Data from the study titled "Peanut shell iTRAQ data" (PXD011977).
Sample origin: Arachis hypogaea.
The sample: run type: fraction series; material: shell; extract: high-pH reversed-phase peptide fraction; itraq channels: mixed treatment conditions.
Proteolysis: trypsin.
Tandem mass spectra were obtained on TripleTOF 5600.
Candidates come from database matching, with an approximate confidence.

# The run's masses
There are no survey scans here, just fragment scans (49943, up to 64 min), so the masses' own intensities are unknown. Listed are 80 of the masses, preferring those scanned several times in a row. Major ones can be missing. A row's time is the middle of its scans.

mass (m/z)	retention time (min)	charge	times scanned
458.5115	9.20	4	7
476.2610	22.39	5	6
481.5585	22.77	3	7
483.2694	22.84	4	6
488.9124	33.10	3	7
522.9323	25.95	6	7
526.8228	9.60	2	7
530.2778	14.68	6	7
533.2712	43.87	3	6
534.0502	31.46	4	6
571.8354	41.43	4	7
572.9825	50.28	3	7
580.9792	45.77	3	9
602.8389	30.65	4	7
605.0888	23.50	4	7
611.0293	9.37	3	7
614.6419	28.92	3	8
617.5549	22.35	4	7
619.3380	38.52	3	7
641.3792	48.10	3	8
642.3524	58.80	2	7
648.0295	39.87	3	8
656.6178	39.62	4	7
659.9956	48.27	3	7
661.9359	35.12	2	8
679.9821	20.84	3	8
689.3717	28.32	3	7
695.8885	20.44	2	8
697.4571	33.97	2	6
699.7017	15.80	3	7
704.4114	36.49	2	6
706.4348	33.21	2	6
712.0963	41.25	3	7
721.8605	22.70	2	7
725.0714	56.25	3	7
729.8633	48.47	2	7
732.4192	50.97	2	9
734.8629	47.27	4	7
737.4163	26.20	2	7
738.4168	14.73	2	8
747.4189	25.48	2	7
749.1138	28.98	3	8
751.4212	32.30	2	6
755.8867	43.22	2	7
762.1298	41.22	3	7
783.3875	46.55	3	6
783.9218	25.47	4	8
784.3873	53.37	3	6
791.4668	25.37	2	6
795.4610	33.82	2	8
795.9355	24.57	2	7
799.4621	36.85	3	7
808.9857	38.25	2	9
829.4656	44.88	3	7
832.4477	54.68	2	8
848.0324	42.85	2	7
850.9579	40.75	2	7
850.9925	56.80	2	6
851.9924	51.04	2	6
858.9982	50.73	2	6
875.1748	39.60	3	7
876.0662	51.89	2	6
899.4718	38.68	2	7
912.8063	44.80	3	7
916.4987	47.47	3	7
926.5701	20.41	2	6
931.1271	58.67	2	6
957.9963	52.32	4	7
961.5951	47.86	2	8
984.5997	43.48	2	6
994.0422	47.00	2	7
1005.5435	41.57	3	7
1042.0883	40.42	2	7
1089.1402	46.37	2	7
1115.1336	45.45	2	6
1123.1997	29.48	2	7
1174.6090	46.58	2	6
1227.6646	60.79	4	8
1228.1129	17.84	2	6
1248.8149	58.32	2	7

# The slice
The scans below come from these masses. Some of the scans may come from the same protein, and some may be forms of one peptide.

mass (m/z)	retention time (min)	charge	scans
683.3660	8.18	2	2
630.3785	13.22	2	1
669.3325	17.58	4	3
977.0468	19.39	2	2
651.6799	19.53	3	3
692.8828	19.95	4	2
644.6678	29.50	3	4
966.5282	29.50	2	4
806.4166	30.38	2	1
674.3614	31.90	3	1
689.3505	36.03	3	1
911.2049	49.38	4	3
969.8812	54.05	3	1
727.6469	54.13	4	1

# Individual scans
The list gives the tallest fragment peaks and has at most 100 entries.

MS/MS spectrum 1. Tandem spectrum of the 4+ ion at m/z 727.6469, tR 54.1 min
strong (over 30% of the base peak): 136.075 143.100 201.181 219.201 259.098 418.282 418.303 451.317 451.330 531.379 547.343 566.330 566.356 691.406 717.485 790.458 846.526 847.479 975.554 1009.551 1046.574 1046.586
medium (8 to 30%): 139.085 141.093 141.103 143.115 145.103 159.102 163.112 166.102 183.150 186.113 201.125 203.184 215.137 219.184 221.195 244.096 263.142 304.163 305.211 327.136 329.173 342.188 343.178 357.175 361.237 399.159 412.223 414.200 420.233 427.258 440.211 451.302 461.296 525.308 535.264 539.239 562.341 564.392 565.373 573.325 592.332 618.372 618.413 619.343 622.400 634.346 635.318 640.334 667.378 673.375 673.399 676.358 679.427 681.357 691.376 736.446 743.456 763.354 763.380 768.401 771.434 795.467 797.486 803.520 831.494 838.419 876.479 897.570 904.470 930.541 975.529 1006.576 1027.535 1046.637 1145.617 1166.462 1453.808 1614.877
Candidate: (itraq8)-LEGSVGQAVIDQLGNLGSEGIDK(itraq8)
Chance of being right: 99%
Close rivals: -
Fragment assignments: tag ion 305.21; IDQ internal 357.18; DQLG internal 414.20; b1 418.30; y1 451.32; b2 547.34; y2 566.36; b4-H2O 673.38; y3 679.43; b4 691.41; y4 736.45; b5 790.46; b6 847.48; b7 975.53; y7 1009.55; b8 1046.57; b13 1614.88

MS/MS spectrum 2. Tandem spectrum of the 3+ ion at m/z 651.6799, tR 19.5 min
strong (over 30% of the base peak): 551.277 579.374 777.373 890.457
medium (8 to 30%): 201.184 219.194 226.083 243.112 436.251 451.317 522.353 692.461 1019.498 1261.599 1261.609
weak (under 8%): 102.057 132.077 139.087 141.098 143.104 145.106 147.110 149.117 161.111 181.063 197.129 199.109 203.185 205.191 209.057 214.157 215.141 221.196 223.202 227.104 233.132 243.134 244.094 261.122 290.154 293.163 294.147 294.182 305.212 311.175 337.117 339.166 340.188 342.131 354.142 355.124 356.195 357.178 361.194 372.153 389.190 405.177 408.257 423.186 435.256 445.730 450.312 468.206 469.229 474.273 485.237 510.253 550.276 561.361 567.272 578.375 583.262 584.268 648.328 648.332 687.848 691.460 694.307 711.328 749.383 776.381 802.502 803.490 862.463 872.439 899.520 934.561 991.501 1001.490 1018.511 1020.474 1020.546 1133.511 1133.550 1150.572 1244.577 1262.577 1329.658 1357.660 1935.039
Candidate: (itraq8)-MDPELENQIGAK(itraq8)
Chance of being right: 99%
Close rivals: -
Fragment assignments: EN-H2O internal 226.08; PE internal 227.10; EL internal 243.13; EN internal 244.09; tag ion 305.21; LEN-H2O internal 339.17; PEL internal 340.19; DPE internal 342.13; ENQ-H2O internal 354.14; NQI internal 356.20; LEN internal 357.18; ENQ internal 372.15; a1 408.26; b1 436.25; y1 451.32; PELE internal 469.23; LENQ internal 485.24; y2 522.35; b2 551.28; y3-H2O 561.36; y3 579.37; b3 648.33; y4 692.46; PELENQ internal 711.33; a4 749.38; b4 777.37; y5-NH3 803.49; a5 862.46; b5-H2O 872.44; b5 890.46; y6 934.56; a6 991.50; b6-H2O 1001.49; b6 1019.50; b7 1133.55; b8-NH3 1244.58; b8 1261.60; b9-NH3 1357.66

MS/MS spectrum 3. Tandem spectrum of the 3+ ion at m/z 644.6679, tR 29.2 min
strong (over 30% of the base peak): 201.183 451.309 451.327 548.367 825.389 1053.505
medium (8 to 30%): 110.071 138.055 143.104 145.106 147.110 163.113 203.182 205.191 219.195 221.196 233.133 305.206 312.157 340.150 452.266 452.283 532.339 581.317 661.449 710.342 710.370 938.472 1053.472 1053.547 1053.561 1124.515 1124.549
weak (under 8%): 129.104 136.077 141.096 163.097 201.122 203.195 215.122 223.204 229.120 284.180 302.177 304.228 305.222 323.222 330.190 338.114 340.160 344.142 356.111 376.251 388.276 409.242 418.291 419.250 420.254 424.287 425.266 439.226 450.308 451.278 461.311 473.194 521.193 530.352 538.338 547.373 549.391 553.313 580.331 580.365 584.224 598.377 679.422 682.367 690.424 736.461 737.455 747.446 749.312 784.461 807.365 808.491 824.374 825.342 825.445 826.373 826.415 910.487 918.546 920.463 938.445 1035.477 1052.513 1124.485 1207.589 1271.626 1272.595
Candidate: (itraq8)-FEEDLDAM(ox)LPK(itraq8)
Chance of being right: 99%
Close rivals: -
Fragment assignments: a1 424.29; y1 451.33; b1 452.28; y2 548.37; b2 581.32; y3 661.45; a3 682.37; b3 710.37; y4 808.49; b4 825.39; a5 910.49; b5-H2O 920.46; b5 938.47; b6-H2O 1035.48; b6 1053.51; b7 1124.55

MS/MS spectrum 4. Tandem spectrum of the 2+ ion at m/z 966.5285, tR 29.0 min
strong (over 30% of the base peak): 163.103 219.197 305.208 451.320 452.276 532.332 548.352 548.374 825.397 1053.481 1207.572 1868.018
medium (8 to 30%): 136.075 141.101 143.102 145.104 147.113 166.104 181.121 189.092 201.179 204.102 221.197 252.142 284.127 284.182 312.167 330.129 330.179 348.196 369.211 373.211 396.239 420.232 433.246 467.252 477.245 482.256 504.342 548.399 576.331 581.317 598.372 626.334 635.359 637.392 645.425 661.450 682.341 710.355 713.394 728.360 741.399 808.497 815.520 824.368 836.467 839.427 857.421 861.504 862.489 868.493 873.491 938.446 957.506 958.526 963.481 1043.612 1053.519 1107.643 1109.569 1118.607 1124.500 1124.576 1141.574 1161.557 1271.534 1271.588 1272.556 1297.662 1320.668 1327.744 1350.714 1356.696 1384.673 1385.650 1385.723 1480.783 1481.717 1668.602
Same neutral mass as scan 3, in a different charge state and at about the same time. The peaks in common include scan 3's b2, b3, b4, b6, y1, y2, y3 and y4.
Candidate: (itraq8)-FEEDLDAM(ox)LPK(itraq8)
Chance of being right: 99%
Close rivals: -
Fragment assignments: y1 451.32; b1 452.28; y2 548.37; b2 581.32; y3 661.45; b3 710.36; y4 808.50; b4 825.40; y5-NH3 862.49; precursor-H2O++ 957.51; b6 1053.52; y7 1107.64; b8 1271.59; b9-CH4SO 1320.67; b9 1384.67; b10 1481.72

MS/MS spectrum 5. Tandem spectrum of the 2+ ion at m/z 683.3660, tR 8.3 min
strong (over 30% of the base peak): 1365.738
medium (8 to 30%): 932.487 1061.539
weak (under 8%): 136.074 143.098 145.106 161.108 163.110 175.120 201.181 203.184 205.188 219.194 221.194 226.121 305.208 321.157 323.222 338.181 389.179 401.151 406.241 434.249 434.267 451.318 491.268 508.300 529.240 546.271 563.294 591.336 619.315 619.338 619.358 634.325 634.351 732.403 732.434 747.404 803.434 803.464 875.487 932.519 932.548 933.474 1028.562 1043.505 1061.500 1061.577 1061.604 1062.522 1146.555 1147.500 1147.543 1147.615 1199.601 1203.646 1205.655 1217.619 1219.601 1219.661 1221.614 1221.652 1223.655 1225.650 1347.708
Candidate: (itraq8)-EGQLAPQYR
Chance of being right: 99%
Close rivals: -
Fragment assignments: imm(Y) 136.07; y1 175.12; y2-NH3 321.16; y2 338.18; PQY internal 389.18; b1 434.25; b2 491.27; y4-NH3 546.27; y4 563.29; a3 591.34; b3 619.34; y5 634.33; b4 732.43; y6 747.40; b5 803.46; y7 875.49; y8 932.49; b7 1028.56; precursor 1365.74

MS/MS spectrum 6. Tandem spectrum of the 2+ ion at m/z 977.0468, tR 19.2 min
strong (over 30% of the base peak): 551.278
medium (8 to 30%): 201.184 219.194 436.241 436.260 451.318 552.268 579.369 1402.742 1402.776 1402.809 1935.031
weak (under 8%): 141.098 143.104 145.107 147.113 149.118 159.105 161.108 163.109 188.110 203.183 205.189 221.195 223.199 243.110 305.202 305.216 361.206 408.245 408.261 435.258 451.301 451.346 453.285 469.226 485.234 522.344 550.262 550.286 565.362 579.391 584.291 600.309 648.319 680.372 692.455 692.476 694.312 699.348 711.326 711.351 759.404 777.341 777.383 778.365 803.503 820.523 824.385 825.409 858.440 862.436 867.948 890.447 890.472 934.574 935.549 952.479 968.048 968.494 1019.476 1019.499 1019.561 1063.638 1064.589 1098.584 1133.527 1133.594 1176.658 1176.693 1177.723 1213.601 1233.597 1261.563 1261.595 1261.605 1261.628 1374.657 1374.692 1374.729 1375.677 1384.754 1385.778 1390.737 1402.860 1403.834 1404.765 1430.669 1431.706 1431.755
Same neutral mass as scan 2, in a different charge state and at about the same time. Shared peaks include scan 2's b5, b6, b7, b8, y1, y3, y4 and y6.
Candidate: (itraq8)-MDPELENQIGAK(itraq8)
Chance of being right: 99%
Close rivals: -
Fragment assignments: NQ internal 243.11; a1 408.26; b1 436.26; y1 451.32; PELE internal 469.23; LENQ internal 485.23; b2 551.28; y3 579.37; y4 692.46; PELENQ internal 711.33; y11++ 759.40; b4 777.38; y5-NH3 803.50; y5 820.52; b5 890.45; y6 934.57; b6 1019.50; b7 1133.53; y8 1176.69; b8 1261.61; b9 1374.69; y10-H2O 1384.75; y10-NH3 1385.78; y10 1402.78; b10 1431.71

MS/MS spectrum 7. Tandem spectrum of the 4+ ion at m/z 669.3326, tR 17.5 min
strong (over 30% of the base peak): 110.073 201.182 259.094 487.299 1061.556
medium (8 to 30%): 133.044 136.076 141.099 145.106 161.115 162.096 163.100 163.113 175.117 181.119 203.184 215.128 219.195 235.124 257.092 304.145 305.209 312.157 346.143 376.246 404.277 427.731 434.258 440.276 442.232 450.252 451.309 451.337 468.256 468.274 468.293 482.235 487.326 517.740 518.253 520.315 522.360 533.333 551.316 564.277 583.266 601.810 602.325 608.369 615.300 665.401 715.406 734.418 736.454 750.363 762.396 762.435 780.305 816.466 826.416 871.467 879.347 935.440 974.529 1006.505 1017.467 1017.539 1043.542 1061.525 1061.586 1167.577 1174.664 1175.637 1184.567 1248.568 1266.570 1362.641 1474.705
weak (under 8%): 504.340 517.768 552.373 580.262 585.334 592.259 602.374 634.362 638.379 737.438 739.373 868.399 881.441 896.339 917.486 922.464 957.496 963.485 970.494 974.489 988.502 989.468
Candidate: (itraq8)-YM(ox)PNHAMTPHISGTTIDAQLR
Chance of being right: 99%
Close rivals: -
Fragment assignments: imm(H) 110.07; imm(Y) 136.08; y1 175.12; a1 440.28; y8-H2O++ 450.25; b1 468.27; b5++ 482.24; y4 487.30; b2-CH4SO 551.32; b7++ 583.27; y5 602.33; b2 615.30; y6 715.41; y7 816.47; b4 826.42; y9-NH3 957.50; b5 963.49; y9 974.53; b6-NH3 1017.47; y10-H2O 1043.54; y10 1061.56; y11 1174.66; b8-H2O 1248.57; b8 1266.57

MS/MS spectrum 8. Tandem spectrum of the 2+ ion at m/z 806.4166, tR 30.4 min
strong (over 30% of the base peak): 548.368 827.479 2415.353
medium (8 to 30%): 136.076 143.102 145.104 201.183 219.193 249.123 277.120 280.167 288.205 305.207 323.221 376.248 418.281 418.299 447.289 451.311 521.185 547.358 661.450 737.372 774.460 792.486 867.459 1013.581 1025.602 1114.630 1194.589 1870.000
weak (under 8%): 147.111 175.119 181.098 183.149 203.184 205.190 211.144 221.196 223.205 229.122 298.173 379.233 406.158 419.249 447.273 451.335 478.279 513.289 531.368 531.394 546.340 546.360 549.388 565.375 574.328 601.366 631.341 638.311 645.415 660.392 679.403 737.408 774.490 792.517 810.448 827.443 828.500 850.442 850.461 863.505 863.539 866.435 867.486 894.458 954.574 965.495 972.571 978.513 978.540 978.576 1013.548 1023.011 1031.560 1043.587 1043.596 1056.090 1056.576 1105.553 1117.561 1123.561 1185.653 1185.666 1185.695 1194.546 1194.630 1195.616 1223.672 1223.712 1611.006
Against scan 4, the neutral mass is about 320.22 Da lighter. Shared peaks include that scan's y1, y2 and y3.
Candidate: FEEDLDAMLPK(itraq8)
Chance of being right: 99%
Close rivals: -
Fragment assignments: a2 249.12; b2 277.12; b3 406.16; y1 451.31; b4 521.19; y2 548.37; y3 661.45; y4 792.49; y5 863.54; y6 978.58

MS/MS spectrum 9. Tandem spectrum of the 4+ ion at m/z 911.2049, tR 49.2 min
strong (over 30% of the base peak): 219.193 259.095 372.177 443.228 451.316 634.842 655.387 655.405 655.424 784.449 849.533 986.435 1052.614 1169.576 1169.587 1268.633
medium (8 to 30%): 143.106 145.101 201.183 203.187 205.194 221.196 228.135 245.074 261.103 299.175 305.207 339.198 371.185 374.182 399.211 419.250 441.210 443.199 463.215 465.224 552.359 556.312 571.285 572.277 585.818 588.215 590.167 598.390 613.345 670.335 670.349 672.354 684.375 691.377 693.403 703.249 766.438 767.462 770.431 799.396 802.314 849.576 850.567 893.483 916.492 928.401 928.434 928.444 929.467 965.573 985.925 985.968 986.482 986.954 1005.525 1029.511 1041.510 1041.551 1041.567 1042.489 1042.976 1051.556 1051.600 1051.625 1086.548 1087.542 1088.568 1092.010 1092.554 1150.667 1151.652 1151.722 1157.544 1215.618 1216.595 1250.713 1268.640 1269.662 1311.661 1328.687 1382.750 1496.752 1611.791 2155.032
Candidate: (itraq8)-NHQDELQVIDDEDDLVMLEGNMEGFK(itraq8)
Chance of being right: 99%
Close rivals: -
Fragment assignments: b1 419.25; y1 451.32; b2 556.31; y2 598.39; b8++ 634.84; y3 655.41; b3 684.38; b9++ 691.38; y4-H2O 766.44; y4 784.45; b4 799.40; b13++ 928.43; b5 928.44; b6 1041.51; b15++ 1042.49; y7 1086.55; b16++ 1092.01; b17++ 1157.54; b7 1169.59; y8 1215.62; b8 1268.64; y9-NH3 1311.66; y9 1328.69; b10 1496.75; b11 1611.79

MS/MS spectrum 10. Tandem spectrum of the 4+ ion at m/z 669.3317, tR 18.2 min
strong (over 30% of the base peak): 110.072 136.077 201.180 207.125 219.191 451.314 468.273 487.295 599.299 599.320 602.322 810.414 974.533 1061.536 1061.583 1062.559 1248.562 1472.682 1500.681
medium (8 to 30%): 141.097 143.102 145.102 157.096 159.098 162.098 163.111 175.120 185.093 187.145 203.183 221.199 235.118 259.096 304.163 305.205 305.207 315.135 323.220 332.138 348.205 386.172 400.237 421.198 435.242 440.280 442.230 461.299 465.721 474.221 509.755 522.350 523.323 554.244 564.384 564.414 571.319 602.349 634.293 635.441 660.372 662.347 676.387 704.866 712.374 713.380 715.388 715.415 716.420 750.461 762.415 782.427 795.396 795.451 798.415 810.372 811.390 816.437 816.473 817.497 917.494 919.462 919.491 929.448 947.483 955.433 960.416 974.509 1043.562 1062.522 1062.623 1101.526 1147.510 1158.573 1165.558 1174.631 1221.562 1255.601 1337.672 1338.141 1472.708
The same precursor as scan 7. A modification may sit on another residue here, which would move the fragments between the two sites. Recurring here: scan 7's b1, y1, y4, y5, y6, y7 and y9.
Candidate: (itraq8)-YMPNHAM(ox)TPHISGTTIDAQLR
Chance of being right: 99%
Close rivals: -
Fragment assignments: imm(H) 110.07; imm(Y) 136.08; y1 175.12; PHI internal 348.21; a1 440.28; b5-NH3++ 465.72; b1 468.27; y4 487.30; b6++ 509.76; a2 571.32; b2 599.32; y5 602.32; y6 715.42; b4 810.41; y7 816.47; y8 917.49; b5-H2O 929.45; b5 947.48; y9 974.53; y10-H2O 1043.56; b7 1165.56; y11 1174.63; b8-H2O 1248.56; precursor++ 1337.67; a10 1472.71; b10 1500.68

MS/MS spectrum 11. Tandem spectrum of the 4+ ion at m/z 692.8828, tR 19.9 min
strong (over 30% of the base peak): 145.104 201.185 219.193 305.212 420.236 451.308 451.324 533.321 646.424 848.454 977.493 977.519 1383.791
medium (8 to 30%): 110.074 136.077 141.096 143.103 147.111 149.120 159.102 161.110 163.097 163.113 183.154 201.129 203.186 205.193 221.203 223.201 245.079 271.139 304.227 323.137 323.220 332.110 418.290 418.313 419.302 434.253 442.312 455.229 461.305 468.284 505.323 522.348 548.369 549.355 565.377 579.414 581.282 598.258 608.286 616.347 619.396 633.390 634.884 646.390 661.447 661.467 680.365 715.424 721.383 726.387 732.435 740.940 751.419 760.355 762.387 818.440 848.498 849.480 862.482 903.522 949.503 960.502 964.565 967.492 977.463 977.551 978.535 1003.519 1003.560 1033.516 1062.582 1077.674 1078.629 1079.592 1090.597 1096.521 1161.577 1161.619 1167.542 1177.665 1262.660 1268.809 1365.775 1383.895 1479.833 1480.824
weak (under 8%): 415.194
Candidate: (itraq8)-DILSDELAQPNGNVDK(itraq8)K(itraq8)
Chance of being right: 99%
Close rivals: -
Fragment assignments: GNV internal 271.14; tag ion 305.21; b1 420.24; y2++ 442.31; y1 451.32; a2 505.32; b2 533.32; y4++ 549.36; y6++ 634.88; b4-H2O 715.42; b5 848.45; a6 949.50; b6 977.52; b7 1090.60; b8 1161.62; y7-NH3 1365.78

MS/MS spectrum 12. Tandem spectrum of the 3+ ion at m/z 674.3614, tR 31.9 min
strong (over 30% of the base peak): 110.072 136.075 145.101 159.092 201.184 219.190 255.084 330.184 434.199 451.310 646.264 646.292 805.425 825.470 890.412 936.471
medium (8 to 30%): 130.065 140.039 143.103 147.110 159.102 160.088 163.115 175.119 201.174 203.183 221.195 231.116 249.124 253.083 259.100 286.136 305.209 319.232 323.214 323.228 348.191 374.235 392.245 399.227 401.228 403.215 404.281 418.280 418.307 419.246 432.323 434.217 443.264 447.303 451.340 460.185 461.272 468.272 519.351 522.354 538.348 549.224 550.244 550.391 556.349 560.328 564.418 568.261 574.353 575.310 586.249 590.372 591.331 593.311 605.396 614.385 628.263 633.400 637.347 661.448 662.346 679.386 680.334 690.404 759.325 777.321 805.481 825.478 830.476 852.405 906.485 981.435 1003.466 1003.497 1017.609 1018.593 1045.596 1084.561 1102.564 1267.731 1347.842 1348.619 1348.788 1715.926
Candidate: (itraq8)-GATGVDMFLPNYK(itraq8)
Chance of being right: 90%
Close rivals: -
Fragment assignments: imm(Y) 136.08; tag ion 305.21; y1 451.31; y5-NH3++ 461.27; b4 591.33; y2 614.39; b5 690.40; b6 805.43; y4 825.48; b7 936.47

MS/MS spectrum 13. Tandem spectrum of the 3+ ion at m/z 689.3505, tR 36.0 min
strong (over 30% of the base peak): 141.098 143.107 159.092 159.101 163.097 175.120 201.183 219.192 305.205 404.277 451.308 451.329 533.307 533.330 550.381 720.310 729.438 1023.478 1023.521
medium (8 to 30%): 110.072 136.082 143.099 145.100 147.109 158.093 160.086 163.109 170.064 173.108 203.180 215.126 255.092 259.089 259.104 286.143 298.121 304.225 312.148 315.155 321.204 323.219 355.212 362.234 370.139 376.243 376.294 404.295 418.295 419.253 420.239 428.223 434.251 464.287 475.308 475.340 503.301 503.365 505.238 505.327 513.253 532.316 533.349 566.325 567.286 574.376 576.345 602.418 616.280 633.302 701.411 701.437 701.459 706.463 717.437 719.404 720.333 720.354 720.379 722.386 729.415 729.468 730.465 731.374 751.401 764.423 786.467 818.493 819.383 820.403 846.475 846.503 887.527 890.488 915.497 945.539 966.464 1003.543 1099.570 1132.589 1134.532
Candidate: (itraq8)-VEPVWQGFVSQTNDR
Chance of being right: 99%
Close rivals: -
Fragment assignments: y1-NH3 158.09; imm(W) 159.09; y1 175.12; b1 404.28; y4 505.24; a2 505.33; b2 533.33; y5-NH3 616.28; y5 633.30; y6 720.33; b4 729.44; y7 819.38; y8 966.46; y9 1023.48; y10-NH3 1134.53

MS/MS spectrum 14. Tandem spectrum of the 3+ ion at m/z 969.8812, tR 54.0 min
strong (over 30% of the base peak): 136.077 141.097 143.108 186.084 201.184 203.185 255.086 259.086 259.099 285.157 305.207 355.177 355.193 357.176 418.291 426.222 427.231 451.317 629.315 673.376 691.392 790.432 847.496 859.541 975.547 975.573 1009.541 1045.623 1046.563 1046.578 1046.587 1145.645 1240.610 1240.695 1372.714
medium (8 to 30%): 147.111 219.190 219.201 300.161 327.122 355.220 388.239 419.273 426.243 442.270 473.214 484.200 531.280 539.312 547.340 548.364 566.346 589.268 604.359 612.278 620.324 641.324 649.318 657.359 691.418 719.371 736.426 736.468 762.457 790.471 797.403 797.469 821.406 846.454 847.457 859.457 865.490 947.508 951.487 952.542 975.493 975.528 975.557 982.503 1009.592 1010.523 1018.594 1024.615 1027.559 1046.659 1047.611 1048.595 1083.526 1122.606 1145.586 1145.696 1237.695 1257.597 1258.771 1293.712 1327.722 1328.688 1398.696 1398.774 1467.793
Same neutral mass as scan 1, in a different charge state and at about the same time. The peaks in common include that scan's b4, b5, b6, b7, b8, y1, y2 and y7.
Candidate: (itraq8)-LEGSVGQAVIDQLGNLGSEGIDK(itraq8)
Chance of being right: 99%
Close rivals: -
Fragment assignments: VGQ internal 285.16; IDQ internal 357.18; b1 418.29; y1 451.32; b2 547.34; y2 566.35; b3 604.36; b4-H2O 673.38; b4 691.39; b5 790.47; b6 847.50; y5 865.49; y6 952.54; b7 975.55; y7 1009.54; b8 1046.58; b9 1145.65; y10 1293.71

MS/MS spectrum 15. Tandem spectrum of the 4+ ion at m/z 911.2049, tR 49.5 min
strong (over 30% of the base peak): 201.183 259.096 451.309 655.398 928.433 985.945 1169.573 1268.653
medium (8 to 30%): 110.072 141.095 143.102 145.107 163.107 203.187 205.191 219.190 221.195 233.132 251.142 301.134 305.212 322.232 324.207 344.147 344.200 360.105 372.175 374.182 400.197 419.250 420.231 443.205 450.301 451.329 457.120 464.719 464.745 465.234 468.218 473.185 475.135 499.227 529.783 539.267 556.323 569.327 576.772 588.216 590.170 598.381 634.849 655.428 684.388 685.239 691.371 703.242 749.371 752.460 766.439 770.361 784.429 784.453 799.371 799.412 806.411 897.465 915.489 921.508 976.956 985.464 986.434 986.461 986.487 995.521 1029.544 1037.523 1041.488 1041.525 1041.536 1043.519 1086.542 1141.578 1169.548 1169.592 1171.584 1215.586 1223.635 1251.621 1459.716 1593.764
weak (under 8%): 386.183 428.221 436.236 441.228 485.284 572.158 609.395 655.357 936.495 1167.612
Same precursor as scan 9 and at about the same time. The peaks in common include scan 9's b6, b7, b8, b9++, y2, y3, y4 and y7.
Candidate: (itraq8)-NHQDELQVIDDEDDLVMLEGNMEGFK(itraq8)
Chance of being right: 99%
Close rivals: -
Fragment assignments: imm(H) 110.07; tag ion 305.21; IDD internal 344.15; LVM internal 344.20; DDE internal 360.11; b4++ 400.20; b1 419.25; b5++ 464.72; IDDE internal 473.19; b2 556.32; b7-NH3++ 576.77; y2 598.38; y3 655.40; b9++ 691.37; y4-H2O 766.44; y4 784.45; b4 799.41; b11++ 806.41; y5-H2O 897.47; y5 915.49; b5 928.43; b14-H2O++ 976.96; b14++ 985.95; y6 1029.54; b6 1041.53; y7 1086.54; b7 1169.59; y8 1215.59; b8-NH3 1251.62; b8 1268.65; y10 1459.72; b11-H2O 1593.76

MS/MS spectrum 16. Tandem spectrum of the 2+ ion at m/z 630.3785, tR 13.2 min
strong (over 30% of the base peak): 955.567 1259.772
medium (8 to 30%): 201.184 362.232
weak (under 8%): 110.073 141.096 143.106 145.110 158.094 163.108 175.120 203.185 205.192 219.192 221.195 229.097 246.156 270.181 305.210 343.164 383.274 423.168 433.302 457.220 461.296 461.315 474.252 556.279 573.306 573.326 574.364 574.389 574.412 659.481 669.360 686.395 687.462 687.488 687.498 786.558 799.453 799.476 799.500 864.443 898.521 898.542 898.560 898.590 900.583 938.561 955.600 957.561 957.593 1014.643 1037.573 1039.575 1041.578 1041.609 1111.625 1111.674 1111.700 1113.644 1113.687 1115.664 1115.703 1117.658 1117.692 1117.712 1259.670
Candidate: (itraq8)-GVLIVNNAR
Chance of being right: 99%
Close rivals: -
Fragment assignments: y1-NH3 158.09; y1 175.12; y2 246.16; tag ion 305.21; b1 362.23; a2 433.30; y4-NH3 457.22; b2 461.30; y5-NH3 556.28; y5 573.31; b3 574.39; y6-NH3 669.36; y6 686.40; b4 687.46; y7 799.48; y8 898.54; b6 900.58; b7 1014.64; precursor 1259.77

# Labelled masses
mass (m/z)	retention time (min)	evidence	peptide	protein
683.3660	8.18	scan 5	(itraq8)-EGQLAPQYR	Formate dehydrogenase, mitochondrial (A0A444Z225)
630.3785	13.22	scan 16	(itraq8)-GVLIVNNAR	Formate dehydrogenase, mitochondrial (A0A444Z225)
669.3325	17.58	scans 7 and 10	(itraq8)-YM(ox)PNHAMTPHISGTTIDAQLR	Formate dehydrogenase, mitochondrial (A0A444Z225)
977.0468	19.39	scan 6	(itraq8)-MDPELENQIGAK(itraq8)	Formate dehydrogenase, mitochondrial (A0A444Z225)
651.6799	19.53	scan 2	(itraq8)-MDPELENQIGAK(itraq8)	Formate dehydrogenase, mitochondrial (A0A444Z225)
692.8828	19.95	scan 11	(itraq8)-DILSDELAQPNGNVDK(itraq8)K(itraq8)	SUMO-activating enzyme subunit (A0A444XYY5)
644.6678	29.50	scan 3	(itraq8)-FEEDLDAM(ox)LPK(itraq8)	Formate dehydrogenase, mitochondrial (A0A444Z225)
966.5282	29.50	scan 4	(itraq8)-FEEDLDAM(ox)LPK(itraq8)	Formate dehydrogenase, mitochondrial (A0A444Z225)
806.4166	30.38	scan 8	FEEDLDAMLPK(itraq8)	Formate dehydrogenase, mitochondrial (A0A444Z225)
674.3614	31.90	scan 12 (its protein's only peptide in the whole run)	(itraq8)-GATGVDMFLPNYK(itraq8)	non-specific serine/threonine protein kinase (A0A444ZPV8) (rests on one peptide)
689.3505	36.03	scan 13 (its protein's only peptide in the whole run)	(itraq8)-VEPVWQGFVSQTNDR	Protein kinase domain-containing protein (A0A444Z1Q0) (rests on one peptide)
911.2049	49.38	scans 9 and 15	(itraq8)-NHQDELQVIDDEDDLVMLEGNMEGFK(itraq8)	SUMO-activating enzyme subunit (A0A444XYY5)
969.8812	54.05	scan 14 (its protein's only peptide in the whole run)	(itraq8)-LEGSVGQAVIDQLGNLGSEGIDK(itraq8)	Uncharacterized protein (A0A445BY01) (rests on one peptide)
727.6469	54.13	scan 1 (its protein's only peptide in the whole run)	(itraq8)-LEGSVGQAVIDQLGNLGSEGIDK(itraq8)	Uncharacterized protein (A0A445BY01) (rests on one peptide)

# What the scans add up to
- Scans 2, 3, 4, 5, 6, 7, 8, 10 and 16: 5 peptides of Formate dehydrogenase, mitochondrial (Ahy_A05g022553, A0A444Z225). These scans cover residues 230-252, 281-289, 328-348 and 375-383 of its 383 residues.
- Scans 9, 11 and 15: 2 peptides of SUMO-activating enzyme subunit (Ahy_B08g089835, A0A444XYY5). These scans cover residues 308-324 and 703-728 of its 733 residues.